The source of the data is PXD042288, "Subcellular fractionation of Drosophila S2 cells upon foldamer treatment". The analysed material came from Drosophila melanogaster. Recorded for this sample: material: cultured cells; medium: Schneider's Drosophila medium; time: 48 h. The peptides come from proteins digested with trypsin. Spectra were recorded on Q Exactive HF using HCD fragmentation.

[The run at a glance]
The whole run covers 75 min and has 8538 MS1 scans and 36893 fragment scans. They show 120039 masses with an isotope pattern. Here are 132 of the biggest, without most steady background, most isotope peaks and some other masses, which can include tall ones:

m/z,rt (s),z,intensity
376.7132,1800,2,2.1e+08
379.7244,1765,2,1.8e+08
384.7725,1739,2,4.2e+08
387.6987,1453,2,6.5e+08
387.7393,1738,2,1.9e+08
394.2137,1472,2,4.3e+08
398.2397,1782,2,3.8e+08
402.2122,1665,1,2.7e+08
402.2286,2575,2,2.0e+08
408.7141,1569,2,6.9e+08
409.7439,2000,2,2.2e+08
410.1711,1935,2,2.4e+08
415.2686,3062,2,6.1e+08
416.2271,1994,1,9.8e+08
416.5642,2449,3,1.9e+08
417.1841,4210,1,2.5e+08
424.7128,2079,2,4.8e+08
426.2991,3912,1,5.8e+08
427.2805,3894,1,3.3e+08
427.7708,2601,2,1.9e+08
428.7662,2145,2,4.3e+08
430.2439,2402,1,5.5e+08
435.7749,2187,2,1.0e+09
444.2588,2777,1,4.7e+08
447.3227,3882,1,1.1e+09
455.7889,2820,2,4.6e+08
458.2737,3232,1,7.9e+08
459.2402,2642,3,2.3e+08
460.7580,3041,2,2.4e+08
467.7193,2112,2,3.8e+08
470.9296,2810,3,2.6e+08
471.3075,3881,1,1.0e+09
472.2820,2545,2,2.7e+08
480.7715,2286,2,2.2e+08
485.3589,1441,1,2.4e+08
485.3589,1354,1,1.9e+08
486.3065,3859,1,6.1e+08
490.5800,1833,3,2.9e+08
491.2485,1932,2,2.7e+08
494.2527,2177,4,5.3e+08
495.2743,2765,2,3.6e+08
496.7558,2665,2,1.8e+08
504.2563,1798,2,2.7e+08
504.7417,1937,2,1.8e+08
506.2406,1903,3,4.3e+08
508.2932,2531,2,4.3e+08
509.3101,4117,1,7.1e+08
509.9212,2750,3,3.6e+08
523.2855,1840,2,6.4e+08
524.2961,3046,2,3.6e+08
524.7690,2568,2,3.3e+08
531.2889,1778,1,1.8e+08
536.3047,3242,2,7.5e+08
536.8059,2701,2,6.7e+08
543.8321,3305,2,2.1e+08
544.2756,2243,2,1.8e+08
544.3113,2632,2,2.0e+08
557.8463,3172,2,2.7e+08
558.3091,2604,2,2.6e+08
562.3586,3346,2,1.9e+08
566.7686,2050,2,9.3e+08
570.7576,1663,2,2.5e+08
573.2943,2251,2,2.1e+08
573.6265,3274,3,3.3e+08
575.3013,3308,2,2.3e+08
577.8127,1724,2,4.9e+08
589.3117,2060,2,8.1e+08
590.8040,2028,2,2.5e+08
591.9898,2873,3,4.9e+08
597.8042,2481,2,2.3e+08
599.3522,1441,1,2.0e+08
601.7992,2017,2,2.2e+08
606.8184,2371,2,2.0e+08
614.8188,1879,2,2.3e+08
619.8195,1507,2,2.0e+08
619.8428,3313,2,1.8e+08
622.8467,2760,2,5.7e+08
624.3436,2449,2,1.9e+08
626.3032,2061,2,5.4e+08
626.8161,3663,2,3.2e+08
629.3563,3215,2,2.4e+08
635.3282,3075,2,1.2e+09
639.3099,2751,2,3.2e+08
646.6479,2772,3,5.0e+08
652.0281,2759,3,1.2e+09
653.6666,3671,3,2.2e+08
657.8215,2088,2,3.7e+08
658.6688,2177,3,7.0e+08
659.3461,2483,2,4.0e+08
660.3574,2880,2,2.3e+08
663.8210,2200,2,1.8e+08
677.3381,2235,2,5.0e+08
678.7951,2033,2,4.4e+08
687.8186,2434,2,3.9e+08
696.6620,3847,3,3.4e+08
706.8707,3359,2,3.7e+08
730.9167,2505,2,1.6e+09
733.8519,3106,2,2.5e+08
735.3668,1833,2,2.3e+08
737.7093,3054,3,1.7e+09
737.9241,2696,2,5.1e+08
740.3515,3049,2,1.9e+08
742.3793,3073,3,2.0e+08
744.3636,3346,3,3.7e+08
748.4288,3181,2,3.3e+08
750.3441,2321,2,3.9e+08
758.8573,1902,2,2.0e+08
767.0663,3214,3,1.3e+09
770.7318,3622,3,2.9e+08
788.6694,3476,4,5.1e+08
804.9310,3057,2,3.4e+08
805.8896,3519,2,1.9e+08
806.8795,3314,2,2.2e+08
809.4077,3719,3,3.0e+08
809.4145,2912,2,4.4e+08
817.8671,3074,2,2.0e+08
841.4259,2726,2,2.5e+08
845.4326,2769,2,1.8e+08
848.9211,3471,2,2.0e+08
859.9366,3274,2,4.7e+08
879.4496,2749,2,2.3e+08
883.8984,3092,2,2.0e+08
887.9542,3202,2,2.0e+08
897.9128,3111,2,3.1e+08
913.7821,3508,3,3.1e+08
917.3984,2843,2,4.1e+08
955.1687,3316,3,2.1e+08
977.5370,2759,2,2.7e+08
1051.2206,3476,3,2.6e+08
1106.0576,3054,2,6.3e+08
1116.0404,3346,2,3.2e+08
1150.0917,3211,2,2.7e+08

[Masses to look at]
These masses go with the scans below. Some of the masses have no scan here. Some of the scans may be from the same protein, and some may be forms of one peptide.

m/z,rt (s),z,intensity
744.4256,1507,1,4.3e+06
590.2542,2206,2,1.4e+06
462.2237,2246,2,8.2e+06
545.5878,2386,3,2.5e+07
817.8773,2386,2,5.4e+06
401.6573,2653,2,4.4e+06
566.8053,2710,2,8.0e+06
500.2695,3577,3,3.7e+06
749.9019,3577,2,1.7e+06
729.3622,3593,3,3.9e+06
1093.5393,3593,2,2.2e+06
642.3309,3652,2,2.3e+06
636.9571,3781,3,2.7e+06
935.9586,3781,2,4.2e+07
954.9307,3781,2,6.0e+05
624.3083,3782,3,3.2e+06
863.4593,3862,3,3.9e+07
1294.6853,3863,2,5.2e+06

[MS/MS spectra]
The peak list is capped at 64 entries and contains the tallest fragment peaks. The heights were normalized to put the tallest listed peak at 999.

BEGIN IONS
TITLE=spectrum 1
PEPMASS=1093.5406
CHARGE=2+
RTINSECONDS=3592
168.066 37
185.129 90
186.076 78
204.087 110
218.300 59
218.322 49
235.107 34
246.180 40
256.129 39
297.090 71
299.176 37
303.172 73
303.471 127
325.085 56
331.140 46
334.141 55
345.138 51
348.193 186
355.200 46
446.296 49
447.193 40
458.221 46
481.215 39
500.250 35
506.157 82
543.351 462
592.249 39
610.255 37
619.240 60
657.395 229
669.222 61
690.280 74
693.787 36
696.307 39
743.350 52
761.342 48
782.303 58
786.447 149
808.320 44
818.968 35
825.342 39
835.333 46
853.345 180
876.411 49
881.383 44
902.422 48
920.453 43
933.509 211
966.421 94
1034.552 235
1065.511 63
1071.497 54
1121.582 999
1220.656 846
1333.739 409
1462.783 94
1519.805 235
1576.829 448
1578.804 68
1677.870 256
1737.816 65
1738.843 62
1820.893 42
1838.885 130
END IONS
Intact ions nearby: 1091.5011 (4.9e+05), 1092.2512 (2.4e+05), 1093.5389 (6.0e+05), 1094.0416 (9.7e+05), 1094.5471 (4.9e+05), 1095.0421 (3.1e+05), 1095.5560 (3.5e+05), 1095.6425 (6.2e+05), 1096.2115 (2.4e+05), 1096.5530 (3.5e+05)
Rank 1: LAYC[+58.0055]TGGEIVSTFENPSLVK, probability 90%
From: T-complex protein 1 subunit beta (CCT2, Q9W392)
Annotated peaks: 185.129 -> b2; 235.107 -> internal AY; 246.180 -> y2; 297.090 -> internal YC[+58.0055]-CO; 325.085 -> internal YC[+58.0055]; 348.193 -> b3; 446.296 -> y4; 543.351 -> y5; 592.249 -> b5-H2O; 610.255 -> b5; 657.395 -> y6; 786.447 -> y7; 825.342 -> a8; 835.333 -> b8-H2O; 853.345 -> b8; 933.509 -> y8; 966.421 -> b9; 1034.552 -> y9; 1065.511 -> b10; 1121.582 -> y10; 1220.656 -> y11; 1333.739 -> y12; 1462.783 -> y13; 1519.805 -> y14; 1576.829 -> y15; 1677.870 -> y16; 1820.893 -> y17-H2O; 1838.885 -> y17

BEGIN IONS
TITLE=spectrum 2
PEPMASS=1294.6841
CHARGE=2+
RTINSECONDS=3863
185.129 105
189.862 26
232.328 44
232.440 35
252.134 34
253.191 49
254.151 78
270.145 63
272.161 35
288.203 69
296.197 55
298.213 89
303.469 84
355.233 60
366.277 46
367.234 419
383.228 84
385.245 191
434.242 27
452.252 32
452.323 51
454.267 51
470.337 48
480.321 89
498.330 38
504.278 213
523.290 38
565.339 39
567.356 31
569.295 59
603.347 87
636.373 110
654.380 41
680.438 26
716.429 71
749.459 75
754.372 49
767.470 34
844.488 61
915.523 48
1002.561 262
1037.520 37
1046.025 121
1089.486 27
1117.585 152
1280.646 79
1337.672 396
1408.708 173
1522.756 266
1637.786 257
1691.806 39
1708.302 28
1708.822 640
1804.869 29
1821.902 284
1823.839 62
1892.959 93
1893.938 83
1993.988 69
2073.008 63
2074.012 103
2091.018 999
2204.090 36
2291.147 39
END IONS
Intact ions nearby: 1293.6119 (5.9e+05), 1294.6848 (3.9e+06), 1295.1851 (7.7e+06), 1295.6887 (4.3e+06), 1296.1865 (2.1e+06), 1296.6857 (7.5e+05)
Rank 1: ALLSLPTAIADNAGYDSAQLVSELR, probability 99%
From: T-complex protein 1 subunit beta (CCT2, Q9W392)
Annotated peaks: 185.129 -> b2; 252.134 -> internal PTA-H2O; 270.145 -> internal PTA; 288.203 -> y2; 298.213 -> b3; 367.234 -> b4-H2O; 383.228 -> internal LPTA; 385.245 -> b4; 454.267 -> internal PTAIA; 470.337 -> a5; 480.321 -> b5-H2O; 498.330 -> b5; 504.278 -> y4; 569.295 -> internal PTAIAD; 603.347 -> y5; 716.429 -> y6; 749.459 -> b8-H2O; 767.470 -> b8; 844.488 -> y7; 915.523 -> y8; 1002.561 -> y9; 1037.520 -> y20-NH3^2; 1046.025 -> y20^2; 1117.585 -> y10; 1280.646 -> y11; 1337.672 -> y12; 1408.708 -> y13; 1522.756 -> y14; 1637.786 -> y15; 1691.806 -> y16-NH3; 1708.822 -> y16; 1804.869 -> y17-NH3; 1821.902 -> y17; 1892.959 -> y18; 1993.988 -> y19; 2073.008 -> y20-H2O; 2074.012 -> y20-NH3; 2091.018 -> y20; 2291.147 -> y22

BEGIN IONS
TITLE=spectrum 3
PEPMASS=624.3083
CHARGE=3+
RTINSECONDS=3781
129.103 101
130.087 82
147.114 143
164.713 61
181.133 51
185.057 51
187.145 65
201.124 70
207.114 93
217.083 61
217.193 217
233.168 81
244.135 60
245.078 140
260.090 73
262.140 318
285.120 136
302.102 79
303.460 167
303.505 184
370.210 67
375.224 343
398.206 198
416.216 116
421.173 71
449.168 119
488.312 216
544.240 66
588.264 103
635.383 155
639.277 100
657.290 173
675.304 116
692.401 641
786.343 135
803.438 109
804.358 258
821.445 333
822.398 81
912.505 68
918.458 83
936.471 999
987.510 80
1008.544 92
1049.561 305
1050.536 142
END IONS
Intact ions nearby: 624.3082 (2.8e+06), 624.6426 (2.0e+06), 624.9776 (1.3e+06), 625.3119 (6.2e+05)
Rank 1: SGGTLGDSFLDEGFLLDK, probability 99%
From: T-complex protein 1 subunit beta (CCT2, Q9W392)
Annotated peaks: 129.103 -> y1-H2O; 130.087 -> y1-NH3; 147.114 -> y1; 217.083 -> internal DE-CO; 245.078 -> internal DE; 260.090 -> internal GDS; 262.140 -> y2; 285.120 -> b4-H2O; 302.102 -> internal DEG; 375.224 -> y3; 398.206 -> b5-H2O; 416.216 -> b5; 449.168 -> internal DEGF; 488.312 -> y4; 588.264 -> b7; 635.383 -> y5; 657.290 -> b8-H2O; 675.304 -> b8; 692.401 -> y6; 803.438 -> y7-H2O; 804.358 -> b9-H2O; 821.445 -> y7; 918.458 -> y8-H2O; 936.471 -> y8; 1049.561 -> y9

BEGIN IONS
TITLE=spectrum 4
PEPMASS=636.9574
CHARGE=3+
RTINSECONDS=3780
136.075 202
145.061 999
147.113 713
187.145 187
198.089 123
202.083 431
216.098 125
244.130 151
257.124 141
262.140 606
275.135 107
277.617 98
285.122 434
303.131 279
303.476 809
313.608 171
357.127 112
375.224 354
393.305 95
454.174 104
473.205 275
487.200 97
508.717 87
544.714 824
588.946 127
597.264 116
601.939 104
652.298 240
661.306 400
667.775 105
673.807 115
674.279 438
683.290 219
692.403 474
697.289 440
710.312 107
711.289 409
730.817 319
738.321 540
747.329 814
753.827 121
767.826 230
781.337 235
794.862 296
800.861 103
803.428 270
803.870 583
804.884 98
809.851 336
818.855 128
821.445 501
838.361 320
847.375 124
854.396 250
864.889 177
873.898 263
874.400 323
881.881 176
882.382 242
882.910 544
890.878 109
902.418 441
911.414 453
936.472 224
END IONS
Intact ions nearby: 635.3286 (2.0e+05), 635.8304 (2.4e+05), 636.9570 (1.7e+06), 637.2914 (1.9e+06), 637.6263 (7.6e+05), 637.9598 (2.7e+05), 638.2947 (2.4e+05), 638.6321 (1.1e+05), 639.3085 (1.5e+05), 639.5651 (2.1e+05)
Compared with scan 3, this peptide measures about 37.95 Da heavier. The peaks in common include scan 3's y1, y2, y3, y6, y7 and y8.
Rank 1: SGGTLGDSFLDEGFLLDK, carrying a calcium ion in place of two protons (+37.947 Da) at an undetermined site, probability 90%
From: T-complex protein 1 subunit beta (CCT2, Q9W392)
Annotated peaks: 145.061 -> b2; 147.113 -> y1; 198.089 -> internal GGT-H2O; 202.083 -> b3; 216.098 -> internal GGT; 244.130 -> y2-H2O; 262.140 -> y2; 275.135 -> a4; 285.122 -> b4-H2O; 303.131 -> b4; 375.224 -> y3; 692.403 -> y6; 710.312 -> y12-NH3^2; 738.321 -> y13-H2O^2; 747.329 -> y13^2; 794.862 -> y14-H2O^2; 803.428 -> y7-H2O; 803.870 -> y14^2; 821.445 -> y7; 854.396 -> y15^2; 873.898 -> y16-H2O^2; 874.400 -> y16-NH3^2; 882.910 -> y16^2; 902.418 -> y17-H2O^2; 911.414 -> y17^2; 936.472 -> y8

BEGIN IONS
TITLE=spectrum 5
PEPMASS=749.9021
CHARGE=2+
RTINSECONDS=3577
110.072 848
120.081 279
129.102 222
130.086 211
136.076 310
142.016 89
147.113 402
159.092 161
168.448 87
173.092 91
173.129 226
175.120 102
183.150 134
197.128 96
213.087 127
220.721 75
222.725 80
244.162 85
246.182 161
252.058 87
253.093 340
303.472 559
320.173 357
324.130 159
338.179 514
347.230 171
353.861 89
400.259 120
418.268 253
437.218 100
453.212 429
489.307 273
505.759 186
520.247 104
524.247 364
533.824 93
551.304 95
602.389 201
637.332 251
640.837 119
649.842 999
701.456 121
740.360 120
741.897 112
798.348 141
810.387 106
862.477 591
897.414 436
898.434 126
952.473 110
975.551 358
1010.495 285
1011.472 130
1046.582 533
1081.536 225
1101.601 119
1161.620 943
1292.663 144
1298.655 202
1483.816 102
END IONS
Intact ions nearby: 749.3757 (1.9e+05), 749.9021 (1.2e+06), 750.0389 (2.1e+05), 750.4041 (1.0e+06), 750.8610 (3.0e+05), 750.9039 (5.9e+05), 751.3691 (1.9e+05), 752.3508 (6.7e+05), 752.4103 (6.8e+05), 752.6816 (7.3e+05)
Rank 1: SLHDALC[+58.0055]VLAATVK, probability 90%
From: T-complex protein 1 subunit beta (CCT2, Q9W392)
Annotated peaks: 110.072 -> imm(H); 129.102 -> y1-H2O; 130.086 -> y1-NH3; 147.113 -> y1; 173.092 -> internal AT; 173.129 -> a2; 246.182 -> y2; 253.093 -> internal HD; 320.173 -> b3-H2O; 324.130 -> internal HDA; 338.179 -> b3; 347.230 -> y3; 400.259 -> y4-H2O; 418.268 -> y4; 437.218 -> internal LHDA; 453.212 -> b4; 489.307 -> y5; 505.759 -> b9^2; 524.247 -> b5; 602.389 -> y6; 637.332 -> b6; 640.837 -> y12-H2O^2; 649.842 -> y12^2; 701.456 -> y7; 798.348 -> b7; 862.477 -> y8; 897.414 -> b8; 975.551 -> y9; 1010.495 -> b9; 1046.582 -> y10; 1081.536 -> b10; 1161.620 -> y11

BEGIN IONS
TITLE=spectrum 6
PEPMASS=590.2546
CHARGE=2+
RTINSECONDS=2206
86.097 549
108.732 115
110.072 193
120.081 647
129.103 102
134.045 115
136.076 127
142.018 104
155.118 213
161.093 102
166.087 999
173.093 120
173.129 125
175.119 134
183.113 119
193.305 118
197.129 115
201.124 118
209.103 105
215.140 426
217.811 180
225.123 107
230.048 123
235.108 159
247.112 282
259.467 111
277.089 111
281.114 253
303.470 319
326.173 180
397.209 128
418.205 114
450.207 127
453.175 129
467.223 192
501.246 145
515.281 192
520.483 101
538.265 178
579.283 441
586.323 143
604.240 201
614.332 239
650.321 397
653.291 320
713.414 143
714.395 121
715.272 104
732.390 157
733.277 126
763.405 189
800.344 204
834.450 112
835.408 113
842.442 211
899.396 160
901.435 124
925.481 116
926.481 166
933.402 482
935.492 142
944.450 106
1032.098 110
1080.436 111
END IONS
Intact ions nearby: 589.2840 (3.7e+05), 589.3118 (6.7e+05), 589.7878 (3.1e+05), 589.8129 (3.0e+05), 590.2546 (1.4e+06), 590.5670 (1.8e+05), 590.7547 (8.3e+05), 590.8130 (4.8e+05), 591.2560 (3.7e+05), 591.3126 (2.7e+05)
Rank 1: VM[Oxidation]SIEHADFD, probability 99%
From: T-complex protein 1 subunit beta (CCT2, Q9W392)
Annotated peaks: 86.097 -> imm(L/I); 110.072 -> imm(H); 120.081 -> imm(F); 134.045 -> y1; 183.113 -> b2-CH4SO; 247.112 -> b2; 281.114 -> y2; 450.207 -> b8^2; 453.175 -> internal EHAD; 467.223 -> internal SIEH; 604.240 -> y5; 715.272 -> y6-H2O; 733.277 -> y6; 899.396 -> b8; 933.402 -> y8; 1080.436 -> y9

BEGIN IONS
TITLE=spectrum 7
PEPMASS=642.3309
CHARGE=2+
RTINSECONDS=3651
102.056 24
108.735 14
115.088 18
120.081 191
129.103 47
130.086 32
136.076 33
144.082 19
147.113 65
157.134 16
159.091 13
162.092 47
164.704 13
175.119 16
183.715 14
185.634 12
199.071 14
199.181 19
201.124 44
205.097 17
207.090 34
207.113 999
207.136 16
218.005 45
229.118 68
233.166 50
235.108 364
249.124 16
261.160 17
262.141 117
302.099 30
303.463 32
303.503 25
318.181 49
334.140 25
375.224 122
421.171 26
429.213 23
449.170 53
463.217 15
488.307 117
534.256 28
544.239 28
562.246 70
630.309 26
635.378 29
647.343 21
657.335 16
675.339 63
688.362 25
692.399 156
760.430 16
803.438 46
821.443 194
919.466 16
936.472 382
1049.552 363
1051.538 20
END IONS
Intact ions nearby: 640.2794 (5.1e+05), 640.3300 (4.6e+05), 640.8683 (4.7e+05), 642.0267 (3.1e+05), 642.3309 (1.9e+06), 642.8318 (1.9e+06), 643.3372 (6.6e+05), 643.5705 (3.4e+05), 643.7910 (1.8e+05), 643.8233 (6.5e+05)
Relative to scan 3, this peptide measures about 587.26 Da lighter. The peaks in common include scan 3's y2, y3, y4, y5, y6, y7, y8 and y9.
Rank 1: SFLDEGFLLDK, probability 99%
From: T-complex protein 1 subunit beta (CCT2, Q9W392)
Annotated peaks: 102.056 -> imm(E); 120.081 -> imm(F); 129.103 -> y1-H2O; 130.086 -> y1-NH3; 147.113 -> y1; 201.124 -> internal LD-CO; 205.097 -> internal GF; 207.113 -> a2; 229.118 -> internal LD; 233.166 -> internal FL-CO; 235.108 -> b2; 261.160 -> internal FL; 262.141 -> y2; 302.099 -> internal DEG; 318.181 -> internal GFL; 334.140 -> internal EGF; 375.224 -> y3; 449.170 -> internal DEGF; 463.217 -> b4; 488.307 -> y4; 635.378 -> y5; 692.399 -> y6; 803.438 -> y7-H2O; 821.443 -> y7; 936.472 -> y8; 1049.552 -> y9

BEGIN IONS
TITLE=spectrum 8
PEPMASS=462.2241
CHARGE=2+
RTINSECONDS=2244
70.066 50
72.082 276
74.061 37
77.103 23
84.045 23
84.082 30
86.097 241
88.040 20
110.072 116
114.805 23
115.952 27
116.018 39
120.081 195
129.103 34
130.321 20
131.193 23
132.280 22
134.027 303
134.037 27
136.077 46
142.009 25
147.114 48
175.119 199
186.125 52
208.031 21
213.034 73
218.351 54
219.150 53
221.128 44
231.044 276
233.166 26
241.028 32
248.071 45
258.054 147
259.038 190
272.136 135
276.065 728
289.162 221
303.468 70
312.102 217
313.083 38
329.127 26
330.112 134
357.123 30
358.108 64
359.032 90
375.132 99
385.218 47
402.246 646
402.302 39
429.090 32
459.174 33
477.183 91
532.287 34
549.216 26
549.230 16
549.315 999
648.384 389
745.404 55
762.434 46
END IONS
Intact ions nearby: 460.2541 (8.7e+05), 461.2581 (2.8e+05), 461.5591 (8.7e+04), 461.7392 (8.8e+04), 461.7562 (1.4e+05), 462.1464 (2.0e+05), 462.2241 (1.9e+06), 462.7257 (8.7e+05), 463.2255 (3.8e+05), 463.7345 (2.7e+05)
Rank 1: C[+58.0055]NVFINR, probability 90%
From: T-complex protein 1 subunit beta (CCT2, Q9W392)
Annotated peaks: 72.082 -> imm(V); 86.097 -> imm(L/I); 120.081 -> imm(F); 134.027 -> a1; 175.119 -> y1; 248.071 -> a2; 258.054 -> b2-H2O; 259.038 -> b2-NH3; 272.136 -> y2-NH3; 276.065 -> b2; 289.162 -> y2; 357.123 -> b3-H2O; 358.108 -> b3-NH3; 375.132 -> b3; 385.218 -> y3-NH3; 402.246 -> y3; 532.287 -> y4-NH3; 549.315 -> y4; 648.384 -> y5; 745.404 -> y6-NH3; 762.434 -> y6

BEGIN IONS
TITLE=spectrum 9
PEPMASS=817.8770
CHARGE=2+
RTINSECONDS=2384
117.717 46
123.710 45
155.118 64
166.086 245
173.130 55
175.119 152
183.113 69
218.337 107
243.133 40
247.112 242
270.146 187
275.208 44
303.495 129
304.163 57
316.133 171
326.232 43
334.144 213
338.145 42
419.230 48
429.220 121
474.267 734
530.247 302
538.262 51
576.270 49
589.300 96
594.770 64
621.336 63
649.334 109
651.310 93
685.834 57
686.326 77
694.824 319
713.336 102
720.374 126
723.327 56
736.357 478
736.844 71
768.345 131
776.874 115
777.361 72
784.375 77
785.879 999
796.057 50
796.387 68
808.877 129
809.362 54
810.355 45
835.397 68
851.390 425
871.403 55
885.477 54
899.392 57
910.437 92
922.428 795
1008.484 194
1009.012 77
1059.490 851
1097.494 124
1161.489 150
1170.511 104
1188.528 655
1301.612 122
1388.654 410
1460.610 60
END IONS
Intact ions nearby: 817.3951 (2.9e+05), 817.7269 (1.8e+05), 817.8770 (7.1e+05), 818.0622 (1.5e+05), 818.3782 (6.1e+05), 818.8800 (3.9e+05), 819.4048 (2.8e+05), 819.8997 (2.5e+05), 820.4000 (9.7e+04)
Relative to scan 6, this peptide measures about 455.24 Da heavier. Shared peaks include scan 6's b2 and b8. Moved by the same mass: scan 6's y1 to 589.300 (y5 here), y2 to 736.357 (y6 here), y5 to 1059.490 (y9 here), y6 to 1188.528 (y10 here), y8 to 1388.654 (y12 here).
Rank 1: VM[Oxidation]SIEHADFDGIER, probability 99%
From: T-complex protein 1 subunit beta (CCT2, Q9W392)
Annotated peaks: 175.119 -> y1; 183.113 -> b2-CH4SO; 243.133 -> internal IE; 247.112 -> b2; 270.146 -> b3-CH4SO; 304.163 -> y2; 316.133 -> b3-H2O; 334.144 -> b3; 338.145 -> internal EHA; 429.220 -> b4-H2O; 474.267 -> y4; 530.247 -> y9^2; 576.270 -> b5; 589.300 -> y5; 594.770 -> y10^2; 649.334 -> b6-CH4SO; 651.310 -> y11^2; 694.824 -> y12^2; 713.336 -> b6; 720.374 -> b7-CH4SO; 736.357 -> y6; 768.345 -> y13^2; 784.375 -> b7; 785.879 -> prec-CH4SO^2; 808.877 -> prec-H2O^2; 809.362 -> prec-NH3^2; 835.397 -> b8-CH4SO; 851.390 -> y7; 871.403 -> a8; 899.392 -> b8; 922.428 -> y8; 1059.490 -> y9; 1097.494 -> b10-CH4SO; 1161.489 -> b10; 1170.511 -> y10-H2O; 1188.528 -> y10; 1301.612 -> y11; 1388.654 -> y12

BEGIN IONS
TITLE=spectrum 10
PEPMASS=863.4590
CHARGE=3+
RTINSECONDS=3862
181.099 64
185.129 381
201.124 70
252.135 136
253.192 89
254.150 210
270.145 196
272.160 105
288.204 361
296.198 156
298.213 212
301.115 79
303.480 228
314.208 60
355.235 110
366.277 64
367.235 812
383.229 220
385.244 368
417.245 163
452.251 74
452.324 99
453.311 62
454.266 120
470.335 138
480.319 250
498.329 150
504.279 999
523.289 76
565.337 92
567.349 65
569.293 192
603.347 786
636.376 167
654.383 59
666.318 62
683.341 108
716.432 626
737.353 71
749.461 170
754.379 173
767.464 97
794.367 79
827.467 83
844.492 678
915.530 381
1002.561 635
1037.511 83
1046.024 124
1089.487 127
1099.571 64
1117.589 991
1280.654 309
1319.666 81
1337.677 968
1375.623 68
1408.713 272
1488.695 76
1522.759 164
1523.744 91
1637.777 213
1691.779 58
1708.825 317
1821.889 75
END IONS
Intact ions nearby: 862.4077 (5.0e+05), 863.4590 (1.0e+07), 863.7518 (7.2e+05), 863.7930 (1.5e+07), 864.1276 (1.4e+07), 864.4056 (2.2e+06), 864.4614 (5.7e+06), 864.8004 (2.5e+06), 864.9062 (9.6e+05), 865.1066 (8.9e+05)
Same neutral mass as scan 2, in a different charge state and at about the same time. Recurring here: that scan's y11, y12, y13, y14, y15, y16, y17 and y20^2.
Rank 1: ALLSLPTAIADNAGYDSAQLVSELR, probability 99%
From: T-complex protein 1 subunit beta (CCT2, Q9W392)
Annotated peaks: 185.129 -> b2; 201.124 -> internal LS; 252.135 -> internal PTA-H2O; 270.145 -> internal PTA; 288.204 -> y2; 296.198 -> internal LLS-H2O; 298.213 -> b3; 301.115 -> internal ADN; 314.208 -> internal LLS; 367.235 -> b4-H2O; 383.229 -> internal LPTA; 385.244 -> b4; 417.245 -> y3; 454.266 -> internal PTAIA; 470.335 -> a5; 480.319 -> b5-H2O; 498.329 -> b5; 504.279 -> y4; 569.293 -> internal PTAIAD; 603.347 -> y5; 716.432 -> y6; 749.461 -> b8-H2O; 767.464 -> b8; 827.467 -> y7-NH3; 844.492 -> y7; 915.530 -> y8; 1002.561 -> y9; 1037.511 -> y20-NH3^2; 1046.024 -> y20^2; 1099.571 -> y10-H2O; 1117.589 -> y10; 1280.654 -> y11; 1319.666 -> y12-H2O; 1337.677 -> y12; 1408.713 -> y13; 1522.759 -> y14; 1637.777 -> y15; 1691.779 -> y16-NH3; 1708.825 -> y16; 1821.889 -> y17

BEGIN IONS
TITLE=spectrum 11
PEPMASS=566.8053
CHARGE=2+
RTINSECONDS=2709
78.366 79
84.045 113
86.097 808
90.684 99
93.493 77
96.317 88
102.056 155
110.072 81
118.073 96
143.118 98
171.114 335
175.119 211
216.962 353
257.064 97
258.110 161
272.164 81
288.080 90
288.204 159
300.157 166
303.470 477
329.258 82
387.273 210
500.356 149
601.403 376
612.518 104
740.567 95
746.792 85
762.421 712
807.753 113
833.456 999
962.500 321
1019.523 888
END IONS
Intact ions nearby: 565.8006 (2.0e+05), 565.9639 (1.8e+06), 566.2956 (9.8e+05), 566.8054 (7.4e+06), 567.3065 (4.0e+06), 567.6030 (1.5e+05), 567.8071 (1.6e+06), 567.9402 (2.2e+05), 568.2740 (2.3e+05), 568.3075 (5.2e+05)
Rank 1: LGEAC[+58.0055]TIVIR, probability 90%
From: T-complex protein 1 subunit beta (CCT2, Q9W392)
Annotated peaks: 84.045 -> imm(E-H2O); 86.097 -> imm(L/I); 102.056 -> imm(E); 143.118 -> a2; 171.114 -> b2; 175.119 -> y1; 258.110 -> internal GEA; 272.164 -> a3; 288.204 -> y2; 300.157 -> b3; 387.273 -> y3; 500.356 -> y4; 601.403 -> y5; 762.421 -> y6; 833.456 -> y7; 962.500 -> y8; 1019.523 -> y9

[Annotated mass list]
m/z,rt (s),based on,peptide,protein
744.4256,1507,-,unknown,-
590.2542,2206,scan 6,VM[Oxidation]SIEHADFD,CCT2
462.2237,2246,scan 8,C[+58.0055]NVFINR,CCT2
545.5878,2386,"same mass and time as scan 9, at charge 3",VM[Oxidation]SIEHADFDGIER,CCT2
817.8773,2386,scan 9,VM[Oxidation]SIEHADFDGIER,CCT2
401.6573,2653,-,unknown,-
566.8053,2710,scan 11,LGEAC[+58.0055]TIVIR,CCT2
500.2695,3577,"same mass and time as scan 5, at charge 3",SLHDALC[+58.0055]VLAATVK,CCT2
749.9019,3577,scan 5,SLHDALC[+58.0055]VLAATVK,CCT2
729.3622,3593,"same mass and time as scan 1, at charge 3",LAYC[+58.0055]TGGEIVSTFENPSLVK,CCT2
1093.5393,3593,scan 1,LAYC[+58.0055]TGGEIVSTFENPSLVK,CCT2
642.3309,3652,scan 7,SFLDEGFLLDK,CCT2
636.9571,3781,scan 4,SGGTLGDSFLDEGFLLDK with a calcium ion in place of two protons (+37.947 Da); the site is not settled,CCT2
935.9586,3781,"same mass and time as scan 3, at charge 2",SGGTLGDSFLDEGFLLDK,CCT2
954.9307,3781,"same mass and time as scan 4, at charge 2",SGGTLGDSFLDEGFLLDK + a calcium ion in place of two protons (+37.947 Da) (site open),CCT2
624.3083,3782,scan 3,SGGTLGDSFLDEGFLLDK,CCT2
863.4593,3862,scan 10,ALLSLPTAIADNAGYDSAQLVSELR,CCT2
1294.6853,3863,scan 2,ALLSLPTAIADNAGYDSAQLVSELR,CCT2

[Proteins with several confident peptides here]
- Scans 1, 2, 3, 4, 5, 6, 7, 8, 9, 10 and 11: 9 peptides of T-complex protein 1 subunit beta (CCT2, Q9W392). These scans cover residues 205-222, 287-293, 309-342, 367-376, 389-402 and 442-466 of its 535 residues.